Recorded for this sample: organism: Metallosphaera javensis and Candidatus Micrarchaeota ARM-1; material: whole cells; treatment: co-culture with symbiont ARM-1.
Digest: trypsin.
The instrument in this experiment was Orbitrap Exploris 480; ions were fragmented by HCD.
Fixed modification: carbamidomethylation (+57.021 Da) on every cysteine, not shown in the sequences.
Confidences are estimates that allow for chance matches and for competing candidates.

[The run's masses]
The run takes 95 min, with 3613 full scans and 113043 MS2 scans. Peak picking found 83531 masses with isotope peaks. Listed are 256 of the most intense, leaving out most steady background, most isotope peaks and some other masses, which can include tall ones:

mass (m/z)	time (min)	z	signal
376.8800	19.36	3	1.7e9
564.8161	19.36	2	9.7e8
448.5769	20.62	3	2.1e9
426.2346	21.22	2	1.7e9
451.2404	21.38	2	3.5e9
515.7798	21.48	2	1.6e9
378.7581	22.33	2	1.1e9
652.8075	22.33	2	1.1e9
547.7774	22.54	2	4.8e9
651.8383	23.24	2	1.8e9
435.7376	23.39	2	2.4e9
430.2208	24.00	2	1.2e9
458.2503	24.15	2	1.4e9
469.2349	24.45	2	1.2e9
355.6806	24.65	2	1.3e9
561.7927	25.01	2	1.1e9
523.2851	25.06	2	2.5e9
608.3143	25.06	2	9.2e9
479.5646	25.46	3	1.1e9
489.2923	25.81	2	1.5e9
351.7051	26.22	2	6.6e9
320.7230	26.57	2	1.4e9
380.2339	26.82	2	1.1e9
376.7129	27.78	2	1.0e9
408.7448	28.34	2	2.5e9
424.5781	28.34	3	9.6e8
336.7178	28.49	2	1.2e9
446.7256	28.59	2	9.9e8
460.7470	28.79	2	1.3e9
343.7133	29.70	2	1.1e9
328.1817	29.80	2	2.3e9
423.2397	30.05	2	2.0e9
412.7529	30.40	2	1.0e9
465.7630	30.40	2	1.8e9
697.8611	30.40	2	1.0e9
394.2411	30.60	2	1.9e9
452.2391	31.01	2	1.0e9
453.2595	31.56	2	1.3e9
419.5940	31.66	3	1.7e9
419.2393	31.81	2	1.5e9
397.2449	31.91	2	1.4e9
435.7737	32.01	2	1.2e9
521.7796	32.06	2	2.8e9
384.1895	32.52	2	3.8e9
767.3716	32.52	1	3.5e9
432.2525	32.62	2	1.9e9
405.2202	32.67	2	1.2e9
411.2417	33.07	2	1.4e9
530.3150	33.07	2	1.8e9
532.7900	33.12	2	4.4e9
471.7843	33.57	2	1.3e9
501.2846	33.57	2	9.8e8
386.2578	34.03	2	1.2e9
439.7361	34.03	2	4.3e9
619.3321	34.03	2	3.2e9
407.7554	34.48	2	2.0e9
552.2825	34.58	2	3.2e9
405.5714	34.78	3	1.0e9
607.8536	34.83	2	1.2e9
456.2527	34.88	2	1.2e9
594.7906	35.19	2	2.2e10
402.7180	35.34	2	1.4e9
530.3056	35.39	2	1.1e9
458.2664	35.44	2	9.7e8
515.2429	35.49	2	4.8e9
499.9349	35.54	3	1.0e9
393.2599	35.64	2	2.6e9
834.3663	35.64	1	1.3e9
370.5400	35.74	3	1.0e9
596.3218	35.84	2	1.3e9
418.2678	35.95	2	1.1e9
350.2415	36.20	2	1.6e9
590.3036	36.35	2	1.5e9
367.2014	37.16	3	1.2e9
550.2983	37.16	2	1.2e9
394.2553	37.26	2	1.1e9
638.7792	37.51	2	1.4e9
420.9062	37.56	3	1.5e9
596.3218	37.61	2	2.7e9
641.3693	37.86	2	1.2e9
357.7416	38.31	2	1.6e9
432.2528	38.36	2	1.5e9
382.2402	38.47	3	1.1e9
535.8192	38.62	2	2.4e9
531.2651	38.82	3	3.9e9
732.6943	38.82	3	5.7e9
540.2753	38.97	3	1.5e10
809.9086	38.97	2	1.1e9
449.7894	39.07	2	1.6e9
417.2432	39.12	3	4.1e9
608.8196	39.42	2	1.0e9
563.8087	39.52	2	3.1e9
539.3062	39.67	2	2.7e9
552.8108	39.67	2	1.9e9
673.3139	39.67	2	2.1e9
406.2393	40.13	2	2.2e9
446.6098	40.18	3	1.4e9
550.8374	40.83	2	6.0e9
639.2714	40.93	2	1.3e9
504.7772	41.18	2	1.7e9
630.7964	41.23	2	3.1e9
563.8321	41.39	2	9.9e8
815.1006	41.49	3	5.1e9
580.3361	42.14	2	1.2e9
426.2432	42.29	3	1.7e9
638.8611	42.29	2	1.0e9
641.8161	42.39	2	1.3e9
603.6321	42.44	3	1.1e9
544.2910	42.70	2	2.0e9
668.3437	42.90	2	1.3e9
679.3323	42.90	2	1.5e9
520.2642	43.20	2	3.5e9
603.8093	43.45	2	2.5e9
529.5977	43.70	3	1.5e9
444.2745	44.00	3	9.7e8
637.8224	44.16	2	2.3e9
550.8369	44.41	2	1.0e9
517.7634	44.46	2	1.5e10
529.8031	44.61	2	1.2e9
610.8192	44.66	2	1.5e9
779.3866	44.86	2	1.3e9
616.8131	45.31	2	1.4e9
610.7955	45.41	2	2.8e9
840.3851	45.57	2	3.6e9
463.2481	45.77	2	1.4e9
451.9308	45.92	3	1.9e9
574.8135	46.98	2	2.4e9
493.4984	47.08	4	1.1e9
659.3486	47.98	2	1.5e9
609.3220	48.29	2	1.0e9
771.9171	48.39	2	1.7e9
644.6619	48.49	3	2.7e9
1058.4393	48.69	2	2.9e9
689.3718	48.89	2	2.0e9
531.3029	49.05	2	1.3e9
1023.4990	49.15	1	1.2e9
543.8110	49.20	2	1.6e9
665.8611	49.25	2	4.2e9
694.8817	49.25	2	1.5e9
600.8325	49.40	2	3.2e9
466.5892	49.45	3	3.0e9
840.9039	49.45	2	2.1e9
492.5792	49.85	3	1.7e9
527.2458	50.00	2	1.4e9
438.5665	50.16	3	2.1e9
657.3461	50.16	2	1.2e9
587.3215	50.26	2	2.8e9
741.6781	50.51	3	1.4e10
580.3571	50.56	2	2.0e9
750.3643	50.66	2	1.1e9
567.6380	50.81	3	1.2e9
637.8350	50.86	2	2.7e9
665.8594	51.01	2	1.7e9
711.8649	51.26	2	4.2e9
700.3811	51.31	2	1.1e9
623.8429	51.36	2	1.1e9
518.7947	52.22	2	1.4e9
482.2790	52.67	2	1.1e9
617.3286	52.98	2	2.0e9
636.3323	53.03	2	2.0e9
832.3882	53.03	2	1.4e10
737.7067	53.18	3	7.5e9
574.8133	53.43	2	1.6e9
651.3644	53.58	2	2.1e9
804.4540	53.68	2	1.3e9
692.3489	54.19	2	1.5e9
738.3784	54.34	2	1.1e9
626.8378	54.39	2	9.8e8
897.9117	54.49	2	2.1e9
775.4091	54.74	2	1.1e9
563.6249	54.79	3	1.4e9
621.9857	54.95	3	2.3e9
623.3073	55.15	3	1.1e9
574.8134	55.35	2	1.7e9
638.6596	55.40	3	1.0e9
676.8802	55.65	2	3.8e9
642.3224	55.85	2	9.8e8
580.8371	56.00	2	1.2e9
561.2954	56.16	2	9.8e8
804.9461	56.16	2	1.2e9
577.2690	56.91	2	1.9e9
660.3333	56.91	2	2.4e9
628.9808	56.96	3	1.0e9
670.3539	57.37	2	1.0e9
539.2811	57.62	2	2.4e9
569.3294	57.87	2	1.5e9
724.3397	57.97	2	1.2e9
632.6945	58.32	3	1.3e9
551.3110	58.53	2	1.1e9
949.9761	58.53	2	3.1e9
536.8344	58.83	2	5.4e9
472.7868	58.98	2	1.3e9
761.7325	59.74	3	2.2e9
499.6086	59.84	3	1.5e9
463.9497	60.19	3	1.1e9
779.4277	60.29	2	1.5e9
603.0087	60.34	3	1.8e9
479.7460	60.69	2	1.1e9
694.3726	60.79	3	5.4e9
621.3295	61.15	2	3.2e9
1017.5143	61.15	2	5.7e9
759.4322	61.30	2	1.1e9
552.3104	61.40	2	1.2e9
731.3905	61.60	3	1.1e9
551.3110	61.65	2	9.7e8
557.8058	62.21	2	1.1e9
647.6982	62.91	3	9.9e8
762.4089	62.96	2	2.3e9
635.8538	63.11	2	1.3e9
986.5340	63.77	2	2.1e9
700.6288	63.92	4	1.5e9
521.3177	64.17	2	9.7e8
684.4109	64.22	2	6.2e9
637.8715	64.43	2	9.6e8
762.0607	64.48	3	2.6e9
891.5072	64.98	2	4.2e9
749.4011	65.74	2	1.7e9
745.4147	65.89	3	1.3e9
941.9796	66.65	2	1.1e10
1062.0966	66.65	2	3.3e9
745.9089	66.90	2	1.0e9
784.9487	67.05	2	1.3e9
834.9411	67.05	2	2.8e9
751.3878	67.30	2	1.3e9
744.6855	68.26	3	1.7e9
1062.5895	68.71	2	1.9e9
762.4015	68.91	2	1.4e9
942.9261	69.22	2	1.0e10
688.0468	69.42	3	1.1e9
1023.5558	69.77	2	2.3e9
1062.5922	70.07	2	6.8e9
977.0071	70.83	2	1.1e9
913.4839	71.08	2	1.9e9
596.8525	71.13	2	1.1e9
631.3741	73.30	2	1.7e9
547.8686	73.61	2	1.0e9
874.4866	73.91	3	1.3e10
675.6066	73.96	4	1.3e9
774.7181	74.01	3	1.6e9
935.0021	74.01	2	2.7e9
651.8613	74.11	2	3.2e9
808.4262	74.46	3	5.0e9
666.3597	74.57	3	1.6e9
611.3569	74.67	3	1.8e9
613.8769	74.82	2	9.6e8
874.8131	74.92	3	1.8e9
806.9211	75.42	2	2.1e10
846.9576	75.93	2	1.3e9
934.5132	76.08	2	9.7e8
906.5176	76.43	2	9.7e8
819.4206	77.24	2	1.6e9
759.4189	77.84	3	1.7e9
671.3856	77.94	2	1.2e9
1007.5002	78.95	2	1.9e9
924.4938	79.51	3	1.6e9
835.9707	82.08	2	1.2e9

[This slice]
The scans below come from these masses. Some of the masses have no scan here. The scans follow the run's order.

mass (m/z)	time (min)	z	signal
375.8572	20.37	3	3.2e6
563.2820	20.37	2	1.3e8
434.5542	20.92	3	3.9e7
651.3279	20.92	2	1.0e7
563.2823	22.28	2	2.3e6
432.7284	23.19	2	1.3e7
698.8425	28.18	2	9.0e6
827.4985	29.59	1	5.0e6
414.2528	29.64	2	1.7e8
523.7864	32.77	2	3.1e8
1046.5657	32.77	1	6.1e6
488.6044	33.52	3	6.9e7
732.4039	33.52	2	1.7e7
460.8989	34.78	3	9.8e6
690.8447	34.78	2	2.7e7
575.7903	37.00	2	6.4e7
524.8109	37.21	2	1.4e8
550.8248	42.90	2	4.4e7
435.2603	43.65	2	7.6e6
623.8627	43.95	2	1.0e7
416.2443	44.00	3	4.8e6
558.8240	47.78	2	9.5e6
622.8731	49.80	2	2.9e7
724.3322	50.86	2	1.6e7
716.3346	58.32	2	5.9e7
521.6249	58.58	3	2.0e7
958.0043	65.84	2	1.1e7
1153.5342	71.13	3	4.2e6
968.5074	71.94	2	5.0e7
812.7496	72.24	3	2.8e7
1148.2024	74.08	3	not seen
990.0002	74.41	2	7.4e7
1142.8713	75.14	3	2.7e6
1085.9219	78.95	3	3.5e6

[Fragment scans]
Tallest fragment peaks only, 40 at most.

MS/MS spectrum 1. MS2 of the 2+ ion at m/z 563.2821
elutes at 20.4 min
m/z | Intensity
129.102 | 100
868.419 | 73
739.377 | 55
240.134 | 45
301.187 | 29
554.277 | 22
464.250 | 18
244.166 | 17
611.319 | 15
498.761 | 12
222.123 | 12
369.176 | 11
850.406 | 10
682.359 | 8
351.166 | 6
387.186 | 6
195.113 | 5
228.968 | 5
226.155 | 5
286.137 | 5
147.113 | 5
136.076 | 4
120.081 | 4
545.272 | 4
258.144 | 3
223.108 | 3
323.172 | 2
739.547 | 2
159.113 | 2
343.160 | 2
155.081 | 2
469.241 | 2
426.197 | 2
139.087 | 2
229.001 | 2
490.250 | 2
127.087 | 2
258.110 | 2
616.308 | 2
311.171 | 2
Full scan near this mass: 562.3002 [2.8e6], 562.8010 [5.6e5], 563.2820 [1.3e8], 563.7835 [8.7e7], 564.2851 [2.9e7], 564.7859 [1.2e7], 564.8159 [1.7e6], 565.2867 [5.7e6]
Peak annotations: y1-H2O 129.102; y8 868.419; y7 739.377; b2-H2O 240.134; y3 301.187; precursor-H2O++ 554.277; y4 464.250; y2 244.166; y5 611.319; y9++ 498.761; b3-H2O 369.176; y8-H2O 850.406; y6 682.359; b3 387.186; y2-H2O 226.155; y1 147.113; Imm-Y 136.076; Imm-F 120.081; b2 258.144; internal GP 155.081; b4-H2O 426.197; y9-NH3++ 490.250; internal GP-CO 127.087; internal EGA 258.110
Proposed sequence: EKEGAFYGPK
Posterior probability: 0.99
Next best: -

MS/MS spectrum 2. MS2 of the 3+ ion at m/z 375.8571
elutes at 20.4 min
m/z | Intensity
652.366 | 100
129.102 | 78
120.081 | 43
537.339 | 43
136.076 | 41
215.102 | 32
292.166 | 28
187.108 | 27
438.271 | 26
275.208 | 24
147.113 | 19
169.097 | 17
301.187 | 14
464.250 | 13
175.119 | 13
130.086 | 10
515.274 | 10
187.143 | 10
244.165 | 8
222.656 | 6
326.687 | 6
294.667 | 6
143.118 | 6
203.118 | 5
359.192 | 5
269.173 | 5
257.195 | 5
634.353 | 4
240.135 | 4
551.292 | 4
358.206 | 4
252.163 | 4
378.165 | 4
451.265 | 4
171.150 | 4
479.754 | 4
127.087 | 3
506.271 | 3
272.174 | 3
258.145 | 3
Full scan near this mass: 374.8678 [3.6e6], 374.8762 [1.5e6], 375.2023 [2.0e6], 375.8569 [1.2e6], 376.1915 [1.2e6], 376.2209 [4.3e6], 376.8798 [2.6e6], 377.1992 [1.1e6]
The same neutral mass as scan 1, in a different charge state and at about the same time. Recurring here: that scan's b2, y1, y2, y3 and y4.
Peak annotations: y1-H2O 129.102; Imm-F 120.081; Imm-Y 136.076; y1 147.113; y3 301.187; y4 464.250; y1-NH3 130.086; y2 244.165; a3 359.192; b2-H2O 240.135; b2 258.145
Proposed sequence: EKEGAFYGPK
Posterior probability: 0.98
Next best: -

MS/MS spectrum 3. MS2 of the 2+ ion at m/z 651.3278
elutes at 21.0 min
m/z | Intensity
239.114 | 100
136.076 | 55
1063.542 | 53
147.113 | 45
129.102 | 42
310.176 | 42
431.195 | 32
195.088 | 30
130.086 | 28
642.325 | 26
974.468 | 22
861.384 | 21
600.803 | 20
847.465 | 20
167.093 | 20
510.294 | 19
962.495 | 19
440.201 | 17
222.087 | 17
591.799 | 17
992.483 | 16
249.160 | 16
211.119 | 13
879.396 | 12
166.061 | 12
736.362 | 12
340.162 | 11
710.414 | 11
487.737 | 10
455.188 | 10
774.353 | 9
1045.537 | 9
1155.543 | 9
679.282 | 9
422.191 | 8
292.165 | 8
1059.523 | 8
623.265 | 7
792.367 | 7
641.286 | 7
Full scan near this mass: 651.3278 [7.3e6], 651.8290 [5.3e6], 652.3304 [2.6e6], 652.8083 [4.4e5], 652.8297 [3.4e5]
Peak annotations: b2 239.114; Imm-Y 136.076; y9 1063.542; y1 147.113; y1-H2O 129.102; y2 310.176; b8-H2O++ 431.195; y1-NH3 130.086; precursor-H2O++ 642.325; b9-H2O 974.468; b8-H2O 861.384; y10++ 600.803; y7 847.465; y4 510.294; y8 962.495; b8++ 440.201; y10-H2O++ 591.799; b9 992.483; a2 211.119; b8 879.396; b3 340.162; y6 710.414; b9-H2O++ 487.737; b4 455.188; b7-H2O 774.353; y9-H2O 1045.537; b10 1155.543; b6 679.282; y2-H2O 292.165; b7 792.367
Proposed sequence: THTDHSISLYK
Posterior probability: 0.99
Next best: -

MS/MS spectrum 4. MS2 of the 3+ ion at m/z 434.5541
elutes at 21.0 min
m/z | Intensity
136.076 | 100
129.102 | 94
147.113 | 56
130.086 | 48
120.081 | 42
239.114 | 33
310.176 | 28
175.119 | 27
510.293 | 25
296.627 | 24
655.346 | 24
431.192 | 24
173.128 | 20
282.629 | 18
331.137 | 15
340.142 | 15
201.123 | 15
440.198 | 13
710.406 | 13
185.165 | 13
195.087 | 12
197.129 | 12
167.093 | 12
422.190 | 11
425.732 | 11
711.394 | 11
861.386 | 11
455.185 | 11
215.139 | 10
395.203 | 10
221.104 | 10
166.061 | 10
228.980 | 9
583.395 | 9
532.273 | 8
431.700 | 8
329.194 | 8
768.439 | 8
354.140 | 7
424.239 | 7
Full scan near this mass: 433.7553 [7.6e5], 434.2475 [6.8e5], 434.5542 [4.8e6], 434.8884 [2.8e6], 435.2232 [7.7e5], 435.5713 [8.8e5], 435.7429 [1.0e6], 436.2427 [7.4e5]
The same neutral mass as scan 3, at another charge and at about the same time. The peaks in common include that scan's b2, b4, b8++, y1, y2, y4 and y6.
Peak annotations: Imm-Y 136.076; y1-H2O 129.102; y1 147.113; y1-NH3 130.086; b2 239.114; y2 310.176; y4 510.293; b5++ 296.627; b8-H2O++ 431.192; internal SI-CO 173.128; b6-H2O++ 331.137; b6++ 340.142; internal SI 201.123; b8++ 440.198; y6 710.406; b8-H2O 861.386; b4 455.185; b2-H2O 221.104; y9++ 532.273; internal HTD 354.140; y7++ 424.239
Proposed sequence: THTDHSISLYK
Posterior probability: 0.99
Next best: -

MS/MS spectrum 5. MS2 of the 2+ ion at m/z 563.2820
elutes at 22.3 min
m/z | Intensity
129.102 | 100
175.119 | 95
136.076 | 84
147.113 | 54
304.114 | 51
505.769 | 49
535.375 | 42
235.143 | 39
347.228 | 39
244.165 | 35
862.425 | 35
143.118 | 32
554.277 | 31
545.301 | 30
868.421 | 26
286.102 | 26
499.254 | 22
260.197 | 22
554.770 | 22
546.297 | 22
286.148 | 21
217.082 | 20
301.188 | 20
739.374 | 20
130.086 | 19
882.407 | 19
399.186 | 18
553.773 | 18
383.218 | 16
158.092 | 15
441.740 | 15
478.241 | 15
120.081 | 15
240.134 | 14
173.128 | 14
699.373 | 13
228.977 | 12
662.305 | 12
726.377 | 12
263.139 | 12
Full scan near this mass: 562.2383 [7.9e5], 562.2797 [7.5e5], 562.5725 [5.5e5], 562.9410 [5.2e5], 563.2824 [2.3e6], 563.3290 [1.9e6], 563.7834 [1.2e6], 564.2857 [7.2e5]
Same neutral mass as scan 2, at another charge, but 2 min later. Recurring here: that scan's y1, y2 and y3.
Peak annotations: y1-H2O 129.102; Imm-Y 136.076; y1 147.113; y2 244.165; precursor-H2O++ 554.277; y8 868.421; precursor-NH3++ 554.770; y3 301.188; y7 739.374; y1-NH3 130.086; b8 882.407; Imm-F 120.081; b2-H2O 240.134; b6 662.305
Proposed sequence: EKEGAFYGPK
Posterior probability: 0.99
Next best: -

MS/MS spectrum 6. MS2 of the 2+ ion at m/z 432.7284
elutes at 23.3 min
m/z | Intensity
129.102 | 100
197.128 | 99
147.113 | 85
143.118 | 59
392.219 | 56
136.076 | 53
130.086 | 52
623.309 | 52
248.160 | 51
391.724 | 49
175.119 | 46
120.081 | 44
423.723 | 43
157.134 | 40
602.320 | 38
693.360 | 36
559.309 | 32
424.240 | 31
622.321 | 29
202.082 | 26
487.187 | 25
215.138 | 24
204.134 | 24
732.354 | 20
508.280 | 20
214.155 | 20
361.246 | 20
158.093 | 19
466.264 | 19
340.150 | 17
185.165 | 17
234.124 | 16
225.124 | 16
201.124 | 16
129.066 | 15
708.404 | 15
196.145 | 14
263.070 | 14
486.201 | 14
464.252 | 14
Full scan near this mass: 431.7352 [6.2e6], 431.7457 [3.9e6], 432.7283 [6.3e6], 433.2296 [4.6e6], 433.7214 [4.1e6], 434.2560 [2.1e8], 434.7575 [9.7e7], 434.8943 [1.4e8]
Peak annotations: y1-H2O 129.102; y1 147.113; y1-NH3 130.086; y5 623.309; y2 248.160; precursor-H2O++ 423.723; y5-CH4SO 559.309; b4-NH3 487.187; y4 508.280; a2 214.155; y3 361.246; b3-NH3 340.150; b2-NH3 225.124; b4-H2O 486.201
Proposed sequence: QLDM[+15.9949]LTK
Posterior probability: 0.99
Next best: -

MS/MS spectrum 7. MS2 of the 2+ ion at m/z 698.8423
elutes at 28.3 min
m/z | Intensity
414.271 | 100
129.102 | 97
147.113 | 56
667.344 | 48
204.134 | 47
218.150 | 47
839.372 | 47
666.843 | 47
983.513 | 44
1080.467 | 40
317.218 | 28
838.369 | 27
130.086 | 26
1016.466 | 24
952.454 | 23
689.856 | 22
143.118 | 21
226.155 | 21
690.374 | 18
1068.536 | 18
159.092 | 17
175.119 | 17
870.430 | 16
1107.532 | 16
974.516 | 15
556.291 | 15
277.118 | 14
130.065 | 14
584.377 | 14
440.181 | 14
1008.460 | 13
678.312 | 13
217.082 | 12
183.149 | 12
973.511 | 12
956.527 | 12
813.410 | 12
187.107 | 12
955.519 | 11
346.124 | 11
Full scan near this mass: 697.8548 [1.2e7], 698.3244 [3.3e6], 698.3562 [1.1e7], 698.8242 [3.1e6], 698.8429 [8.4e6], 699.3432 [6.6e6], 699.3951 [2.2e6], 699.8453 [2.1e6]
Peak annotations: y1-H2O 129.102; y1 147.113; precursor-CH4SO++ M+1 667.344; y2 218.150; precursor-CH4SO++ 666.843; b9 1080.467; y3 317.218; y1-NH3 130.086; b9-CH4SO 1016.466; Imm-W 159.092; b6 678.312
Proposed sequence: M[+15.9949]KVDSTWTDVAK
Posterior probability: 0.90
Next best: -

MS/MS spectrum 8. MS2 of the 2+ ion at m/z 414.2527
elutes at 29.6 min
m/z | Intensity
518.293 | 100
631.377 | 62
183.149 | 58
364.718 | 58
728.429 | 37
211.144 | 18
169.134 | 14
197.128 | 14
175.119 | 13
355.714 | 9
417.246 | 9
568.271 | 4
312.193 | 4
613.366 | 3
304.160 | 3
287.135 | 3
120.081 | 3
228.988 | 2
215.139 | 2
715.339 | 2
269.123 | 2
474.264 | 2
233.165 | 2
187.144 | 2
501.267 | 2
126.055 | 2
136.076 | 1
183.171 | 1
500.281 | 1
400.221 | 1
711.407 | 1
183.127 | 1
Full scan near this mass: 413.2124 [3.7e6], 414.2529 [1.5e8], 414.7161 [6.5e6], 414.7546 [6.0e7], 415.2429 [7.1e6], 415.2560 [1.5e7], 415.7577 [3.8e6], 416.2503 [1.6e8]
Peak annotations: y4 518.293; y5 631.377; internal PI-CO 183.149; y6++ 364.718; y6 728.429; internal PI 211.144; a2 169.134; b2 197.128; y1 175.119; y6-H2O++ 355.714; y3 417.246; internal PIT 312.193; y5-H2O 613.366; y2 304.160; y2-NH3 287.135; internal IT 215.139; internal IT-CO 187.144; y4-NH3 501.267; y4-H2O 500.281; y3-NH3 400.221; y6-NH3 711.407
Proposed sequence: VPITIER
Posterior probability: 0.99
Next best: -

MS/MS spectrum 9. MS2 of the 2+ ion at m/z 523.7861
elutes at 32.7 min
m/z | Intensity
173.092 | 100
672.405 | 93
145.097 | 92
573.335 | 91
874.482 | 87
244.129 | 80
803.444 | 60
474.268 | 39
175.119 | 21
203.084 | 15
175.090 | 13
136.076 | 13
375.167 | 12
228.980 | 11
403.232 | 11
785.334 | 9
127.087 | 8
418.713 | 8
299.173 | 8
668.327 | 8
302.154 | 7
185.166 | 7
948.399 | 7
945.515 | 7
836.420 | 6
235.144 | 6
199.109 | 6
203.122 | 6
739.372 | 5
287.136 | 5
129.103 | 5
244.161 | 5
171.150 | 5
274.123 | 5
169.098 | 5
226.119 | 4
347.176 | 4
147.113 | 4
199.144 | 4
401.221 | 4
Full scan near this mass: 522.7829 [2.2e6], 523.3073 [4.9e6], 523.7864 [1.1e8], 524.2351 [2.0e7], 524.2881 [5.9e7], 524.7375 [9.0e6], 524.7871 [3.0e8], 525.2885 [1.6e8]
Peak annotations: b2 173.092; y6 672.405; a2 145.097; y5 573.335; y8 874.482; b3 244.129; y7 803.444; y4 474.268; y1 175.119; internal AM 203.084; internal AM-CO 175.090; b4 375.167; y3 403.232; internal AMV 302.154; y9 945.515; y2-NH3 287.136; internal VV-CO 171.150; internal AAM 274.123; b3-H2O 226.119; a4 347.176; internal VV 199.144; internal AMVV 401.221
Proposed sequence: TAAMVVAVER
Posterior probability: 0.99
Next best: -

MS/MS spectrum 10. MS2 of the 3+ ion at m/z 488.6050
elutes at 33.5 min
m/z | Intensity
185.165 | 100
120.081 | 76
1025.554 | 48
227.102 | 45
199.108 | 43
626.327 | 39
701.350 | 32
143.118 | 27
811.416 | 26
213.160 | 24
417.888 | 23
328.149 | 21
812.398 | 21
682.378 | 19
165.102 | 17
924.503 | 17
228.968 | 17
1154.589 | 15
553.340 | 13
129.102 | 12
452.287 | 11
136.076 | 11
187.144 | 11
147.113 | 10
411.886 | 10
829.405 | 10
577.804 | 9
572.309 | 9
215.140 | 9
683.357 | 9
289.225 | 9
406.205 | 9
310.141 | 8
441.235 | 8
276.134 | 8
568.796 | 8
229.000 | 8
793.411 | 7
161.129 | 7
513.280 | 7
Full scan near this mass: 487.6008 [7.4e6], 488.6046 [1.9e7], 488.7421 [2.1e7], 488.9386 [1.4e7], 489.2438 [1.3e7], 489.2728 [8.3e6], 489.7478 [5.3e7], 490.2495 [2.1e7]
Peak annotations: a2 185.165; y8 1025.554; internal PE 227.102; internal PE-CO 199.108; y10++ 626.327; y6 811.416; b2 213.160; y10+++ 417.888; internal PET 328.149; y5 682.378; y7 924.503; y9 1154.589; y4 553.340; y1-H2O 129.102; y3 452.287; Imm-Y 136.076; internal TL-CO 187.144; y1 147.113; y9++ 577.804; internal TL 215.140; y2 289.225; internal PET-H2O 310.141; internal LPET 441.235; y9-H2O++ 568.796; y6-H2O 793.411; y8++ 513.280
Proposed sequence: VLPETLEETYK[+14.0157]K
Posterior probability: 0.70
Next best: VLPETLEETYKK[+14.0157] (0.20)
The fragments leave the site open.

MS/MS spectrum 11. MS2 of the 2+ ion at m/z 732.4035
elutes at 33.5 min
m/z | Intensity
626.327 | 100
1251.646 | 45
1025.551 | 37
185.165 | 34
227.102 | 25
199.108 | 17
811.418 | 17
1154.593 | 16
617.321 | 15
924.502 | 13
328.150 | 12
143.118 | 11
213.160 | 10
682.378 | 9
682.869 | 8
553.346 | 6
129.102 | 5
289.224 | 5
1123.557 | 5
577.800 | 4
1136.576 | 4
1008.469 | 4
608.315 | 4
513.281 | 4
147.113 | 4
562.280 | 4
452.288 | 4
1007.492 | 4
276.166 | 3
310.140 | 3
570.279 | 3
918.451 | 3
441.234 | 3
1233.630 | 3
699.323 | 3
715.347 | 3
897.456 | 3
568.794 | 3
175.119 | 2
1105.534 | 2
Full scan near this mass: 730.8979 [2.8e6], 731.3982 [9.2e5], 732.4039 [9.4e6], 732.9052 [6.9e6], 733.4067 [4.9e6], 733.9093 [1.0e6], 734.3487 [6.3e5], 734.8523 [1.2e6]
Peak annotations: y10++ 626.327; y10 1251.646; y8 1025.551; a2 185.165; internal PE 227.102; internal PE-CO 199.108; y6 811.418; y9 1154.593; y10-H2O++ 617.321; y7 924.502; internal PET 328.150; b2 213.160; y5 682.378; y11++ 682.869; y1-H2O 129.102; y2 289.224; y9++ 577.800; y9-H2O 1136.576; y8++ 513.281; y1 147.113; y3 452.288; internal PET-H2O 310.140; internal PETLE 570.279; internal LPET 441.234; y10-H2O 1233.630; internal PETLEE 699.323; y9-H2O++ 568.794
Proposed sequence: VLPETLEETYK[+14.0157]K
Posterior probability: 0.90
Next best: -

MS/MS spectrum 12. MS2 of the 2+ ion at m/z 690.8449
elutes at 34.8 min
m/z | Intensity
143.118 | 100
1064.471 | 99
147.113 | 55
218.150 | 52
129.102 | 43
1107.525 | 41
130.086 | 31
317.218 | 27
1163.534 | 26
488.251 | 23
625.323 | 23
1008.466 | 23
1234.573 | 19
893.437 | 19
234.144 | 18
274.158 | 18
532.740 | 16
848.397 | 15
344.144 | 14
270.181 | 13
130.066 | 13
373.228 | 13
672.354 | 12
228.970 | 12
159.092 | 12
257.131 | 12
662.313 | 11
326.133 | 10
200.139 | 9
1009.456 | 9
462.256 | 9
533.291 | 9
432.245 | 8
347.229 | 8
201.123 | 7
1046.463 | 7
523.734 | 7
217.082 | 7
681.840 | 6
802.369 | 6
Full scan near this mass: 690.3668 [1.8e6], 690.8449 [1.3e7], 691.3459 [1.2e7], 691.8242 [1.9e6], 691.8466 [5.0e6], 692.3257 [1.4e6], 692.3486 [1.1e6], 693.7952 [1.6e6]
Compared with scan 7, the neutral mass is about 15.99 Da lighter. The peaks in common include scan 7's y1, y2 and y3. Moved by the same mass: that scan's b6 to 662.313, b9 to 1064.471.
Peak annotations: b9 1064.471; y1 147.113; y2 218.150; y1-H2O 129.102; y1-NH3 130.086; y3 317.218; b10 1163.534; y11++ 625.323; b11 1234.573; b9++ 532.740; b7 848.397; Imm-W 159.092; b6 662.313; y2-H2O 200.139; y5 533.291; y4 432.245; y2-NH3 201.123; b9-H2O 1046.463; b9-H2O++ 523.734; internal TD 217.082; precursor-H2O++ 681.840
Proposed sequence: MKVDSTWTDVAK
Posterior probability: 0.99
Next best: -

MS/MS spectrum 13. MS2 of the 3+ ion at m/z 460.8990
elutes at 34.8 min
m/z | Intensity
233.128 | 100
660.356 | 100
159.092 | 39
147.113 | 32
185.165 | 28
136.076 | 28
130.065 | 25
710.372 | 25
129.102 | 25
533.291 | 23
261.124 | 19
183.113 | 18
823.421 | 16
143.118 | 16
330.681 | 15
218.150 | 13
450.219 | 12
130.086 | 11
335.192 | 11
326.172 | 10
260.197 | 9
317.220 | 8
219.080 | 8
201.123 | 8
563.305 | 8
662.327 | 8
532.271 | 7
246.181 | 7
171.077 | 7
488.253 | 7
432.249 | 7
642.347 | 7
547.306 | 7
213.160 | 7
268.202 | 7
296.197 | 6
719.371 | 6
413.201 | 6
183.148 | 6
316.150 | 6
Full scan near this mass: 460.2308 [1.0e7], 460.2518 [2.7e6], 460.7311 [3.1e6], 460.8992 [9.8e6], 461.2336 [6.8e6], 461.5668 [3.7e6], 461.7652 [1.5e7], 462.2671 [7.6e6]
Same neutral mass as scan 12, at another charge and at about the same time. The peaks in common include that scan's b6, y1, y2, y3, y4 and y5.
Peak annotations: Imm-W 159.092; y1 147.113; y1-H2O 129.102; y5 533.291; y2 218.150; y1-NH3 130.086; y3 317.220; y2-NH3 201.123; b6 662.327; y4 432.249; y6 719.371; internal TDV 316.150
Proposed sequence: MKVDSTWTDVAK
Posterior probability: 0.99
Next best: -

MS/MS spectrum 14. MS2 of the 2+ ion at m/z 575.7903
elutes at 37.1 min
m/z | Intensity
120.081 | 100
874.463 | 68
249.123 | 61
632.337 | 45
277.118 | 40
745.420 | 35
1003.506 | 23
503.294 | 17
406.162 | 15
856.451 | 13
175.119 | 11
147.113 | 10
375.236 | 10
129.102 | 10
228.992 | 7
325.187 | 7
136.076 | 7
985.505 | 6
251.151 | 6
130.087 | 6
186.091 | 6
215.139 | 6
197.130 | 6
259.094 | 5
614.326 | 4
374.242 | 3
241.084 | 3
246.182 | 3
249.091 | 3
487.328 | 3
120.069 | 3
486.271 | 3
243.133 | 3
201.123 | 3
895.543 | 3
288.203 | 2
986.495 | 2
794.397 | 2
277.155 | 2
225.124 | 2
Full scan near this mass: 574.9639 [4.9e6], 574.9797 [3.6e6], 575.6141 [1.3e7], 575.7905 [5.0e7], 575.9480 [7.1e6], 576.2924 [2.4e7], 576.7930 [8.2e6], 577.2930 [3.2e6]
Peak annotations: Imm-F 120.081; y7 874.463; a2 249.123; y5 632.337; b2 277.118; y6 745.420; y8 1003.506; y4 503.294; b3 406.162; y7-H2O 856.451; y1 175.119; y3 375.236; y8-H2O 985.505; internal EI-CO 215.139; internal EE 259.094; y5-H2O 614.326; internal EE-H2O 241.084; y4-NH3 486.271; internal EI 243.133; internal SL 201.123; y2 288.203; internal EI-H2O 225.124
Proposed sequence: FEEIEQSLR
Posterior probability: 0.99
Next best: -

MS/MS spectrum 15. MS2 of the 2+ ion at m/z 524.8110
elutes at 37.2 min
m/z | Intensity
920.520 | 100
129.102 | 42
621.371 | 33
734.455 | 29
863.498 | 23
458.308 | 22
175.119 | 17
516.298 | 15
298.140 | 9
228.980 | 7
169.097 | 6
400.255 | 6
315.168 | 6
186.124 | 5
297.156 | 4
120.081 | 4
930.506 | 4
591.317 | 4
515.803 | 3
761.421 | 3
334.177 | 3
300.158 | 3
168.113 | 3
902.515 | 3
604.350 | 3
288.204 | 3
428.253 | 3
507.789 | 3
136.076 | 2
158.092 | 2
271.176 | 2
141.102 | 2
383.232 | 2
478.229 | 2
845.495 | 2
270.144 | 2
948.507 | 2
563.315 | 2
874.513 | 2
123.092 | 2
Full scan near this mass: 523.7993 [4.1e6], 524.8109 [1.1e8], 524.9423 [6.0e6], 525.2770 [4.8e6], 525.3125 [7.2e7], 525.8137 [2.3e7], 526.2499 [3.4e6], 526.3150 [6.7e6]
Peak annotations: y8 920.520; y5 621.371; y6 734.455; y7 863.498; y4 458.308; y1 175.119; precursor-NH3++ 516.298; b3-NH3 298.140; b2-NH3 169.097; a4 400.255; b3 315.168; b2 186.124; b3-H2O 297.156; b5 591.317; precursor-H2O++ 515.803; b7 761.421; internal LYG 334.177; internal GEL 300.158; b2-H2O 168.113; y8-H2O 902.515; y5-NH3 604.350; y2 288.204; b4 428.253; Imm-Y 136.076; y1-NH3 158.092; y2-NH3 271.176; y7-H2O 845.495; b8 874.513
Proposed sequence: KGELYGLLR
Posterior probability: 0.99
Next best: -

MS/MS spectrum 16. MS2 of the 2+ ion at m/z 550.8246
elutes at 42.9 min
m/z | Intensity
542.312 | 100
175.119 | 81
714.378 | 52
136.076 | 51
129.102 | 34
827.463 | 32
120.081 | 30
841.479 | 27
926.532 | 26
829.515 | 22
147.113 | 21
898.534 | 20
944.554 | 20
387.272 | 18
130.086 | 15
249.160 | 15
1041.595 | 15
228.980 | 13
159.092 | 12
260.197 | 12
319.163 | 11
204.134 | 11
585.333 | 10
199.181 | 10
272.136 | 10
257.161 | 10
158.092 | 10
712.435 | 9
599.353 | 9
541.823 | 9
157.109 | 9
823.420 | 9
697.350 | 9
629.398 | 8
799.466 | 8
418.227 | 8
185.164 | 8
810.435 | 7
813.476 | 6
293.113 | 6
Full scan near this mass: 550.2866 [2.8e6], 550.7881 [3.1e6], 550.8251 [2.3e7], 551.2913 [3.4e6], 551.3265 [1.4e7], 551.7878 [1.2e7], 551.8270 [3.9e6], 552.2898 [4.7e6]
Peak annotations: precursor-NH3++ 542.312; y1 175.119; b6 714.378; b7 827.463; b8 926.532; y7 829.515; a8 898.534; y3 387.272; b5 585.333; b2 272.136; y2-NH3 257.161; y1-NH3 158.092; precursor-H2O++ 541.823; y1-H2O 157.109; b6-NH3 697.350; y5 629.398; a7 799.466; b7-NH3 810.435
Proposed sequence: RDSLLELVR
Posterior probability: 0.99
Next best: -

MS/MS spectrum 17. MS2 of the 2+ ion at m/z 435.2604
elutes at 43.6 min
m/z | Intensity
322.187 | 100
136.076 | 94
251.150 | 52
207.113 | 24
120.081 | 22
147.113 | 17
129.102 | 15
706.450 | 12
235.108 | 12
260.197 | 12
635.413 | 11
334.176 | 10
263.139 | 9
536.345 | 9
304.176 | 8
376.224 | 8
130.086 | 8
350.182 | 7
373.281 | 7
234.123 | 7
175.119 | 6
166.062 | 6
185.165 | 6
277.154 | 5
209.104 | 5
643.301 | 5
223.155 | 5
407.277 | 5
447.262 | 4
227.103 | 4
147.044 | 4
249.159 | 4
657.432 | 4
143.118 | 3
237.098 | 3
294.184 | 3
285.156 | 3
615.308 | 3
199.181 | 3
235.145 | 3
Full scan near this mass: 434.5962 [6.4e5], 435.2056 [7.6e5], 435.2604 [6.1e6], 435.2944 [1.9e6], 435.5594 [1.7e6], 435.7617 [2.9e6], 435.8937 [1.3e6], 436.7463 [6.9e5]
Peak annotations: Imm-Y 136.076; a2 207.113; Imm-F 120.081; y1 147.113; y1-H2O 129.102; b2 235.108; y2 260.197; y5 635.413; b3 334.176; y4 536.345; internal VIY 376.224; y1-NH3 130.086; internal IY 277.154; b4 447.262; internal IY-CO 249.159
Proposed sequence: FSVIYIK
Posterior probability: 0.90
Next best: -

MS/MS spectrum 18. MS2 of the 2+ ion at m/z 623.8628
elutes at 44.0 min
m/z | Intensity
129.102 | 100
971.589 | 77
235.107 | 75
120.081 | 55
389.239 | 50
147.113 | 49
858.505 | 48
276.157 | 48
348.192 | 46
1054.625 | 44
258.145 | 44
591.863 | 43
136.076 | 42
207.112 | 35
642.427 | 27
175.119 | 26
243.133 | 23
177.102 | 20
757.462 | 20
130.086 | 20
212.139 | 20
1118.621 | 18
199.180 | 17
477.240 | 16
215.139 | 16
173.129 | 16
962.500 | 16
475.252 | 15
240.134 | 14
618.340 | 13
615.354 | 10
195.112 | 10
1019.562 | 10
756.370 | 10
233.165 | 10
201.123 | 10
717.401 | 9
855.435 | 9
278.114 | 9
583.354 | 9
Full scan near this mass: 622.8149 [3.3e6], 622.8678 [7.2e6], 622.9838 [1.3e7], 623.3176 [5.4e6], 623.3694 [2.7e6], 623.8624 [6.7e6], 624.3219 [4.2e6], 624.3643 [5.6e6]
Peak annotations: nothing assigned
Proposed sequence: not identified

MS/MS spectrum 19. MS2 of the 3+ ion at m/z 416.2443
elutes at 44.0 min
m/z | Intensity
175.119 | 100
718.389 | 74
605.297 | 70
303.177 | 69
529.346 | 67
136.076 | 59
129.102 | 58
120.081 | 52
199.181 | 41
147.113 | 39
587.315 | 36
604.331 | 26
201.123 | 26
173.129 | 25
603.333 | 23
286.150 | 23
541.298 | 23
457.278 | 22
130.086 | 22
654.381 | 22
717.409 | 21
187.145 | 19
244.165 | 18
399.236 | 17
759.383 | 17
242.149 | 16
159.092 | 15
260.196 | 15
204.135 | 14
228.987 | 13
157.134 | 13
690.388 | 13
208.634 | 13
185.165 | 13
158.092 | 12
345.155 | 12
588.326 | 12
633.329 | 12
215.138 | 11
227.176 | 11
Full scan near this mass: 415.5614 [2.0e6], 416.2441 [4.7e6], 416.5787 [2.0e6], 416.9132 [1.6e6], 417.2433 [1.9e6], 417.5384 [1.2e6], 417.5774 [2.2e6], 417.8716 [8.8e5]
Peak annotations: y1 175.119; b6 718.389; b5 605.297; y2 303.177; y4 529.346; y2-NH3 286.150; b5-CH4SO 541.298; b6-CH4SO 654.381; y3-NH3 399.236; a6 690.388; y3++ 208.634; y1-NH3 158.092
Proposed sequence: KM[+15.9949]VTD[+14.0157]ILIQR
Posterior probability: 0.80
Next best: K[+14.0157]M[+15.9949]VTDILIQR (0.05)
The fragments leave the site open.

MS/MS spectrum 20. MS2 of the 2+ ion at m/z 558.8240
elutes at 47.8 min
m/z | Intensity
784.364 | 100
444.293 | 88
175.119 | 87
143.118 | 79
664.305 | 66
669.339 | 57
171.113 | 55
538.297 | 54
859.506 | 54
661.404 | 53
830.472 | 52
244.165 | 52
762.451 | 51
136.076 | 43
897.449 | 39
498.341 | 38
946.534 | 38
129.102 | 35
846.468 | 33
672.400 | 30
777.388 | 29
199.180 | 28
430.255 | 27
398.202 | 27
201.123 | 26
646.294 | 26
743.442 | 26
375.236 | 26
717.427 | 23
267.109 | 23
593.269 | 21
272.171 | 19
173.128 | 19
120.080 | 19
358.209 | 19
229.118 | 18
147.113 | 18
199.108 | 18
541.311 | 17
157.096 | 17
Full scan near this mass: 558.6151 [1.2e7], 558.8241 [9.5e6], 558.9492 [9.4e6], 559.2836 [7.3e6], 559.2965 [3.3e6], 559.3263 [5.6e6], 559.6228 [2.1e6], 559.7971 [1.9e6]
Peak annotations: y1 175.119; a2 143.118; b2 171.113; y7 859.506; y5 661.404; y6 762.451; Imm-Y 136.076; y4 498.341; y8 946.534; y7++ 430.255; y2 272.171
Proposed sequence: GISPTYIIPR
Posterior probability: 0.99
Next best: -
Likely co-fragmented peptide: EHPTQALIDMYTVR (3+, m/z 558.62): b2 267.109; y3 375.236; y4 538.297; b5 593.269; b6 664.305; y5 669.339; b7 777.388; y6 784.364; y7 897.449

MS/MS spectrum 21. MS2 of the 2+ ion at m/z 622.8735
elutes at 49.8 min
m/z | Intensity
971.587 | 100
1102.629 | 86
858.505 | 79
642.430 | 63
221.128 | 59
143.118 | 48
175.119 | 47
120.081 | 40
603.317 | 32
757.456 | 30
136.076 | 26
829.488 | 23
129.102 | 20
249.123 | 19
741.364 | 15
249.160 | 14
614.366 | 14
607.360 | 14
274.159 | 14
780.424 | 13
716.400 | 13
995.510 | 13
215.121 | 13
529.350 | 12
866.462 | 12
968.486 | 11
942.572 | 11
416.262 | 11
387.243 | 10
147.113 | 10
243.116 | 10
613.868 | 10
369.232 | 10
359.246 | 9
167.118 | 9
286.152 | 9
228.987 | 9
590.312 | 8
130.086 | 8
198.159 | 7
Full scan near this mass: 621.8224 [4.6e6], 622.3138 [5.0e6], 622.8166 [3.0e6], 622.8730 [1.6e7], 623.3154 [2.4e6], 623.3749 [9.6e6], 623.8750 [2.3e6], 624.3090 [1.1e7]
Peak annotations: nothing assigned
Proposed sequence: unidentified

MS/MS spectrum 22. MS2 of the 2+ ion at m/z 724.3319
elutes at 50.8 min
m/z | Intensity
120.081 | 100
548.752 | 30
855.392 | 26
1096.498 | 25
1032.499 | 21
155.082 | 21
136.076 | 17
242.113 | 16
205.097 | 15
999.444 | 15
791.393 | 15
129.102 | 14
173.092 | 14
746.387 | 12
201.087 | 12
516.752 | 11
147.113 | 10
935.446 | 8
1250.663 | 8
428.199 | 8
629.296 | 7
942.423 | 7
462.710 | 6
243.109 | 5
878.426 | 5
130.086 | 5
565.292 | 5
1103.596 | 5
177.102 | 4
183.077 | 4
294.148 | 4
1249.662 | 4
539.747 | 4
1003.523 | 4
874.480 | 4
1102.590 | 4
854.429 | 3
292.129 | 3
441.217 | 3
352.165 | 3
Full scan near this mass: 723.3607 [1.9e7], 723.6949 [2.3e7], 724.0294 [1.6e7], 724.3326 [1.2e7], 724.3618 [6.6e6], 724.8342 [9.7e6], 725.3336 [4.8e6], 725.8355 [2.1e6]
Peak annotations: Imm-F 120.081; y10++ 548.752; y7 855.392; y10 1096.498; y10-CH4SO 1032.499; internal PG 155.082; internal PGS 242.113; b2 205.097; y9 999.444; y7-CH4SO 791.393; y1-H2O 129.102; y10-CH4SO++ 516.752; y1 147.113; y9-CH4SO 935.446; y7++ 428.199; y5 629.296; y8 942.423; y8-H2O++ 462.710; y8-CH4SO 878.426; y1-NH3 130.086; a2 177.102; y2 294.148; y10-H2O++ 539.747; y3 441.217; b3 352.165
Proposed sequence: FGFPGSPESTFM[+15.9949]K
Posterior probability: 0.99
Next best: -

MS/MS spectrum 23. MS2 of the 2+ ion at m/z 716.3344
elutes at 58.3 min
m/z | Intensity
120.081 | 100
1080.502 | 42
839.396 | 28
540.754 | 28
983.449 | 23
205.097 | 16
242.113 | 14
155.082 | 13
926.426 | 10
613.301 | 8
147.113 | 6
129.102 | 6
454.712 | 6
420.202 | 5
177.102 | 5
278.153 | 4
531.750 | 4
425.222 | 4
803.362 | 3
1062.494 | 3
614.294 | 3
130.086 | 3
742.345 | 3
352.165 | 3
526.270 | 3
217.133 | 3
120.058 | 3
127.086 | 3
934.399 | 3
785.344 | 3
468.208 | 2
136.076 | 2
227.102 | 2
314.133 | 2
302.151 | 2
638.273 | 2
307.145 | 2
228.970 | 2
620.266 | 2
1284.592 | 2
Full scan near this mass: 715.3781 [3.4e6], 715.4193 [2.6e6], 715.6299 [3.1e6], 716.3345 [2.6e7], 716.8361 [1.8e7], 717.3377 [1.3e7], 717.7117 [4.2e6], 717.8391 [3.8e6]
Against scan 22, the neutral mass is about 16.00 Da lighter. The peaks in common include scan 22's b2, b3 and y1. Moved by the same mass, divided by the ion's charge: that scan's y2 to 278.153, y3 to 425.222, y5 to 613.301, y7 to 839.396, y7++ to 420.202.
Peak annotations: Imm-F 120.081; y10 1080.502; y7 839.396; y10++ 540.754; y9 983.449; b2 205.097; internal PGS 242.113; internal PG 155.082; y8 926.426; y5 613.301; y1 147.113; y1-H2O 129.102; y8-H2O++ 454.712; y7++ 420.202; a2 177.102; y2 278.153; y10-H2O++ 531.750; y3 425.222; y10-H2O 1062.494; y11++ 614.294; y1-NH3 130.086; y6 742.345; b3 352.165; y4 526.270; internal PG-CO 127.086; internal PGSPE 468.208; internal PE 227.102; internal SPE 314.133; internal GFP 302.151; y12 1284.592
Proposed sequence: FGFPGSPESTFMK
Posterior probability: 0.99
Next best: -

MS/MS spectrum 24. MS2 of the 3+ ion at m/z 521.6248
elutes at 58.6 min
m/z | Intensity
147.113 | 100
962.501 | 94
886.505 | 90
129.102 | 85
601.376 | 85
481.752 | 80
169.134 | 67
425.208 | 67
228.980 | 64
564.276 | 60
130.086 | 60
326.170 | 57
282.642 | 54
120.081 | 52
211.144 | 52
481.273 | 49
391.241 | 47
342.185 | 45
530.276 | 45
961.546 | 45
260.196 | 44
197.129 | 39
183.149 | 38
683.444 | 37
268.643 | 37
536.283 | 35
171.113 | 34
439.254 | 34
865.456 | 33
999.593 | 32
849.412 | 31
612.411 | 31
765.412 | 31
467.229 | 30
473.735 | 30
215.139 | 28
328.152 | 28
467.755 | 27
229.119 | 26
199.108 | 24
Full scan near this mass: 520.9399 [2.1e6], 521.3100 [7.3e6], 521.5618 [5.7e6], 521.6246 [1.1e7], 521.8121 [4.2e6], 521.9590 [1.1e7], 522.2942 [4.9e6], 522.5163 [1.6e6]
Peak annotations: y1 147.113; b9 962.501; y8 886.505; y1-H2O 129.102; y5 601.376; b9++ 481.752; b8++ 425.208; b5 564.276; y1-NH3 130.086; internal DIP 326.170; b5++ 282.642; internal IP 211.144; y3 391.241; internal PIM 342.185; b10++ 530.276; y2 260.196; internal IP-CO 183.149; a5 536.283; a2 171.113; internal DIPI 439.254; y9 999.593; b8 849.412; internal TEVH 467.229; b3 328.152; internal EV 229.119; b2 199.108
Proposed sequence: PTEVHIGDIPIMLK
Posterior probability: 0.99
Next best: -

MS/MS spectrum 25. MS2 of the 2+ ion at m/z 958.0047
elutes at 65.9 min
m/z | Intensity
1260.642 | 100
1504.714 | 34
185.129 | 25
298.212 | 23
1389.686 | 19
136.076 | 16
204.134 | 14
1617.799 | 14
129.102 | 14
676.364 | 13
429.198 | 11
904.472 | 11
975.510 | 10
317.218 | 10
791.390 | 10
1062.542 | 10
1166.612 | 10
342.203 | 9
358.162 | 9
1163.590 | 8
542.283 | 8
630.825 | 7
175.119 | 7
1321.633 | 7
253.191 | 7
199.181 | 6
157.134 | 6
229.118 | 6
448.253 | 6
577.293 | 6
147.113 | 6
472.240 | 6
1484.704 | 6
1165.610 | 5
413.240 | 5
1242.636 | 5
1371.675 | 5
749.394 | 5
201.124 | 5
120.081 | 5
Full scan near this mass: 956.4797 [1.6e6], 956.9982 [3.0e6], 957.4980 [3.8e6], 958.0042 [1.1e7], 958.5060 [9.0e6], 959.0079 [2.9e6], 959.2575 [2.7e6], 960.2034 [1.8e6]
Peak annotations: y12 1260.642; y14 1504.714; b2 185.129; b3 298.212; y13 1389.686; y15 1617.799; y6 676.364; y8 904.472; y9 975.510; y7 791.390; y10 1062.542; internal ILD 342.203; internal LDE 358.162; y11 1163.590; y12++ 630.825; y1 175.119; a2 157.134; internal LD 229.118; y4 448.253; y5 577.293; internal AILD 413.240; y12-H2O 1242.636; y13-H2O 1371.675; internal LD-CO 201.124
Proposed sequence: LAILDEPTSALDVESSVR
Posterior probability: 0.99
Next best: -

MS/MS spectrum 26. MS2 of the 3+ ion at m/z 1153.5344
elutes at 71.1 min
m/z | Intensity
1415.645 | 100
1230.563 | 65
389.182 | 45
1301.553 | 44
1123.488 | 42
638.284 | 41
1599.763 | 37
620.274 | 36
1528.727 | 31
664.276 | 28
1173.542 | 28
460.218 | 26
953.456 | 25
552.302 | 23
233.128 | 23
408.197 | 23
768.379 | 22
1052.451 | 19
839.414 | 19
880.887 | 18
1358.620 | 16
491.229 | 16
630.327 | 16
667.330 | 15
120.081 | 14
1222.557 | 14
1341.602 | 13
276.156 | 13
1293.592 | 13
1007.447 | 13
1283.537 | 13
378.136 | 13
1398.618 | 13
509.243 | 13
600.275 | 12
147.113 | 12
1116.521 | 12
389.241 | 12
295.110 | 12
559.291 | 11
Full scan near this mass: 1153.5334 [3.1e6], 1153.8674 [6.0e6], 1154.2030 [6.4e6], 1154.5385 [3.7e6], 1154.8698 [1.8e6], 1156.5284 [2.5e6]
Peak annotations: y13 1415.645; y11 1230.563; internal PYQ 389.182; b11 1301.553; b5 638.284; y15 1599.763; b5-H2O 620.274; y14 1528.727; internal PSGQFM[+15.9949] 664.276; y10 1173.542; internal PYQA 460.218; y8 953.456; y4 552.302; b3 408.197; y6 768.379; y7 839.414; y12 1358.620; b4-H2O 491.229; internal PYQAVA 630.327; y5 667.330; Imm-F 120.081; y12-NH3 1341.602; y2 276.156; b9 1007.447; b11-H2O 1283.537; internal M[+15.9949]TE 378.136; b12 1398.618; b4 509.243; y1 147.113; y9 1116.521; y3 389.241; internal FM[+15.9949] 295.110; internal PYQAV 559.291
Proposed sequence: LFM[+15.9949]TEPSGQFM[+15.9949]PYQAVAIGQGGYNATDYLEK
Posterior probability: 0.99
Next best: -

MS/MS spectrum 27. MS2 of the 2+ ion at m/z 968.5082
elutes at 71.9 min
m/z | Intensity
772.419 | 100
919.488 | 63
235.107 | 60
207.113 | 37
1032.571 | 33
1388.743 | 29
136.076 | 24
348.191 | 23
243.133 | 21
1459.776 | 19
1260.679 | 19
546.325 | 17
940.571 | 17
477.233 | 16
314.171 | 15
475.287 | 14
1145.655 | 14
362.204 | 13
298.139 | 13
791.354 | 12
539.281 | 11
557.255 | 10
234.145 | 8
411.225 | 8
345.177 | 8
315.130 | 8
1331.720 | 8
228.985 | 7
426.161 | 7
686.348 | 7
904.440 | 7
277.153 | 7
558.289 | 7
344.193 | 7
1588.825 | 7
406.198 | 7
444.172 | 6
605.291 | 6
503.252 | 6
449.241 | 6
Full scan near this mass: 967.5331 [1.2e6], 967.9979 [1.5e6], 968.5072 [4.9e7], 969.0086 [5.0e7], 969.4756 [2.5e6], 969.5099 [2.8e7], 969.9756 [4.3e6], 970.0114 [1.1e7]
Peak annotations: nothing assigned
Proposed sequence: no confident match

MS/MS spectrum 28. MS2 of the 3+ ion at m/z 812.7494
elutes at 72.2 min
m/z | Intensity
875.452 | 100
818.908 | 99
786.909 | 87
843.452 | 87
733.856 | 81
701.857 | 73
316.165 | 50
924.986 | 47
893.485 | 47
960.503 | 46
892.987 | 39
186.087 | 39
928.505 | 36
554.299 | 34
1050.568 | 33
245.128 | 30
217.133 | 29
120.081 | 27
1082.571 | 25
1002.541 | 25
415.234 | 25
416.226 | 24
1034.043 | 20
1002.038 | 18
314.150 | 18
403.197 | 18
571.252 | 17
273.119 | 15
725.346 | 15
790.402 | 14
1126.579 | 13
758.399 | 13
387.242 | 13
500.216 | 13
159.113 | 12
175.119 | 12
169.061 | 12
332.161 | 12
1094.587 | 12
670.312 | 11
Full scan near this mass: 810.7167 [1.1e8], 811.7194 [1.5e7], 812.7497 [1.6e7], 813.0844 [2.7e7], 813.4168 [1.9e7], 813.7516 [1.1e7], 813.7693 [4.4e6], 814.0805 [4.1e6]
Peak annotations: y8-H2O 875.452; internal PFA 316.165; b2 186.087; y10++ 554.299; a3 245.128; Imm-F 120.081; y4 416.226; internal SPF-H2O 314.150; internal SPFA 403.197; b6-NH3 571.252; b3 273.119; b5-NH3 500.216; y1 175.119; b2-NH3 169.061; internal SPF 332.161
Proposed sequence: ANSPFAILGIPMDITSSFRPGSR with an M+2 precursor
Posterior probability: 0.55
Next best: -

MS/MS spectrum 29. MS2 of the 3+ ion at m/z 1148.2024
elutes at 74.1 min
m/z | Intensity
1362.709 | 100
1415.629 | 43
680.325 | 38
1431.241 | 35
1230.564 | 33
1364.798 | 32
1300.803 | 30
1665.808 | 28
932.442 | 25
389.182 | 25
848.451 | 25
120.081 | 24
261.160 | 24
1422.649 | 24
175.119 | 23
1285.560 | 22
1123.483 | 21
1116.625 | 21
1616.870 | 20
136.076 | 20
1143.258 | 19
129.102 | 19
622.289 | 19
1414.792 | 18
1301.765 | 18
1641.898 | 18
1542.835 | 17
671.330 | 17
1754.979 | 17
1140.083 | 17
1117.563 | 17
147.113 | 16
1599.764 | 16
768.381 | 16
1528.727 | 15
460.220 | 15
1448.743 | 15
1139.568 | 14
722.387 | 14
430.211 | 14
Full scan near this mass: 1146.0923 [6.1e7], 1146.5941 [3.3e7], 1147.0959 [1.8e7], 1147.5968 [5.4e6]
Compared with scan 26, this peptide measures about 16.00 Da lighter. Recurring here: that scan's y1, y6, y11, y14 and y15. Shifted by that mass: scan 26's b5 to 622.289, b11 to 1285.560.
Peak annotations: y11 1230.564; internal PYQ 389.182; Imm-F 120.081; b2 261.160; b11 1285.560; Imm-Y 136.076; y1-H2O 129.102; b5 622.289; y1 147.113; y15 1599.764; y6 768.381; y14 1528.727; internal PYQA 460.220
Proposed sequence: LFMTEPSGQFM[+15.9949]PYQAVAIGQGGYNATDYLEK
Posterior probability: 0.85
Next best: -

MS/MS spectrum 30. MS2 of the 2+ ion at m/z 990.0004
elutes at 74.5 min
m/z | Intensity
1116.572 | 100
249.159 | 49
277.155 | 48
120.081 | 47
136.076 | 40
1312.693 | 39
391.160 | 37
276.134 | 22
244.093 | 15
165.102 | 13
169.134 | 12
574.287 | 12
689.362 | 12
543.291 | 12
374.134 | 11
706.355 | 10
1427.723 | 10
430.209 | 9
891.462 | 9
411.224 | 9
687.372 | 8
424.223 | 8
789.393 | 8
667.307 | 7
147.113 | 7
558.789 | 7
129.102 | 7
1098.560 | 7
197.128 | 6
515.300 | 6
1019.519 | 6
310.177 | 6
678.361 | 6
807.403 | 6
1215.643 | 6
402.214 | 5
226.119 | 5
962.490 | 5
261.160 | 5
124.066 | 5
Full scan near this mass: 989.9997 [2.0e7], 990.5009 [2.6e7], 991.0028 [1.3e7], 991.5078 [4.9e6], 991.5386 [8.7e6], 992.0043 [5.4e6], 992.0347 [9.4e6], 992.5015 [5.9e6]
Peak annotations: y10 1116.572; a2 249.159; b2 277.155; Imm-F 120.081; Imm-Y 136.076; y12 1312.693; internal FQD 391.160; internal FQ 276.134; internal QD 244.093; internal PV-CO 169.134; y4 574.287; internal PGAGFL 543.291; y13 1427.723; internal PGAGF 430.209; y7 891.462; y3 411.224; y5 687.372; b3 424.223; b5 667.307; y1 147.113; y10++ 558.789; y1-H2O 129.102; y10-H2O 1098.560; internal PV 197.128; y9 1019.519; y2 310.177; y11 1215.643; internal PGA 226.119; y8 962.490; internal LF 261.160
Proposed sequence: YLFQDPVPGAGFLYTYK
Posterior probability: 0.99
Next best: -

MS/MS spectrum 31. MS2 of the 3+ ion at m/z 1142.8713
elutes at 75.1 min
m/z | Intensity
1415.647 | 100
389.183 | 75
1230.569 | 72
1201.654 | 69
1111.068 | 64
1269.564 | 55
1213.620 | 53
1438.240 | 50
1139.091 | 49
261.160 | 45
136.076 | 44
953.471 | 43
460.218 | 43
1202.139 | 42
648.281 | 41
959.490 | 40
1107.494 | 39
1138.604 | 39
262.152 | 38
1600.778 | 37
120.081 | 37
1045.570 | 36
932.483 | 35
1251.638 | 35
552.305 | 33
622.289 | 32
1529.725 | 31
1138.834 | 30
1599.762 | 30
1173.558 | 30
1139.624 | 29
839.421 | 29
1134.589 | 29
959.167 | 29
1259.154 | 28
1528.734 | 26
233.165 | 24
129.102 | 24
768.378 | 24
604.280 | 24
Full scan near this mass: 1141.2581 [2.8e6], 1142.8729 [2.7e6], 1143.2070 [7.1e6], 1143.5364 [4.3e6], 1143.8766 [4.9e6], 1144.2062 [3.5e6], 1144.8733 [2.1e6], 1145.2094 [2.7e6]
Against scan 29, this peptide measures about 15.99 Da lighter. Recurring here: that scan's b2, b5, y6, y11, y14 and y15. Moved by the same mass: scan 29's b11 to 1269.564.
Peak annotations: y13 1415.647; internal PYQ 389.183; y11 1230.569; b11 1269.564; b2 261.160; Imm-Y 136.076; y8 953.471; internal PYQA 460.218; internal PSGQFM 648.281; y15 M+1 1600.778; Imm-F 120.081; y4 552.305; b5 622.289; y14 M+1 1529.725; y15 1599.762; y10 1173.558; y7 839.421; y14 1528.734; a2 233.165; y1-H2O 129.102; y6 768.378; b5-H2O 604.280
Proposed sequence: LFMTEPSGQFMPYQAVAIGQGGYNATDYLEK
Posterior probability: 0.90
Next best: -

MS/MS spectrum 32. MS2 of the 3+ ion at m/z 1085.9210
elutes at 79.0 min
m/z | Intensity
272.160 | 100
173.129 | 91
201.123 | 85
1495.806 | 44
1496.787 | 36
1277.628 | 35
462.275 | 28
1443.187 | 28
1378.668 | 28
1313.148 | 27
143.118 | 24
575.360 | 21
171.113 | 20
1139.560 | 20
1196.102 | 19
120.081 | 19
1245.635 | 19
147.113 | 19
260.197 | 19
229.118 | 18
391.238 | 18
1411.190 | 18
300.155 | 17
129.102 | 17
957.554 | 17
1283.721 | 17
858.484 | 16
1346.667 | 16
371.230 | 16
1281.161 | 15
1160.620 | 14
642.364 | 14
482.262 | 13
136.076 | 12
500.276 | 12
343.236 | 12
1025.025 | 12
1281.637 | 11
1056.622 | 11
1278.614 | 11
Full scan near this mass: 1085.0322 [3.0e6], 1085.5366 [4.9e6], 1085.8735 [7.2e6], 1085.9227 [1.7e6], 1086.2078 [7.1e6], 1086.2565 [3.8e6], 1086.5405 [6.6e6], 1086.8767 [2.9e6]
Peak annotations: y15 1495.806; Imm-F 120.081; y1 147.113; y1-H2O 129.102; b9 957.554; y13 1283.721; b8 858.484; y13++ 642.364; b10 1056.622
Proposed sequence: KNIGNFAIVVESFLDIPDPEASAVALEIVGK
Posterior probability: 0.60
Next best: -

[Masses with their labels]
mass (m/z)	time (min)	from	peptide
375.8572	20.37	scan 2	EKEGAFYGPK
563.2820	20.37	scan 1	EKEGAFYGPK
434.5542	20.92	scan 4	THTDHSISLYK
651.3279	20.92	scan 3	THTDHSISLYK
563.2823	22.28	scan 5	EKEGAFYGPK
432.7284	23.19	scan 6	QLDM[+15.9949]LTK
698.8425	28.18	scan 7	M[+15.9949]KVDSTWTDVAK
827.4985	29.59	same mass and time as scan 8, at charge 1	VPITIER
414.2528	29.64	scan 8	VPITIER
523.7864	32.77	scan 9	TAAMVVAVER
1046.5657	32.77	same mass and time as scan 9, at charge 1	TAAMVVAVER
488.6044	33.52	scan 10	VLPETLEETYK[+14.0157]K (site uncertain)
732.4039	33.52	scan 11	VLPETLEETYK[+14.0157]K
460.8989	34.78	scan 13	MKVDSTWTDVAK
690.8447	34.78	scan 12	MKVDSTWTDVAK
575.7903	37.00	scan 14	FEEIEQSLR
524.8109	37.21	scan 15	KGELYGLLR
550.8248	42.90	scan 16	RDSLLELVR
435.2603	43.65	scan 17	FSVIYIK
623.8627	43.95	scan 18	not assigned
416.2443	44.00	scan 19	KM[+15.9949]VTD[+14.0157]ILIQR (site uncertain)
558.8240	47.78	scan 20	GISPTYIIPR
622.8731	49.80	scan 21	not assigned
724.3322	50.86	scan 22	FGFPGSPESTFM[+15.9949]K
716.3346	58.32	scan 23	FGFPGSPESTFMK
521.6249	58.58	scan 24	PTEVHIGDIPIMLK
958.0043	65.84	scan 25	LAILDEPTSALDVESSVR
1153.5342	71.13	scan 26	LFM[+15.9949]TEPSGQFM[+15.9949]PYQAVAIGQGGYNATDYLEK
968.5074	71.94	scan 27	not assigned
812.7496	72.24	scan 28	ANSPFAILGIPMDITSSFRPGSR with an M+2 precursor (uncertain)
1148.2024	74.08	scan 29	LFMTEPSGQFM[+15.9949]PYQAVAIGQGGYNATDYLEK
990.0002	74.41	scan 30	YLFQDPVPGAGFLYTYK
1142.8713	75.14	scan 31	LFMTEPSGQFMPYQAVAIGQGGYNATDYLEK
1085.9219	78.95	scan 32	KNIGNFAIVVESFLDIPDPEASAVALEIVGK (uncertain)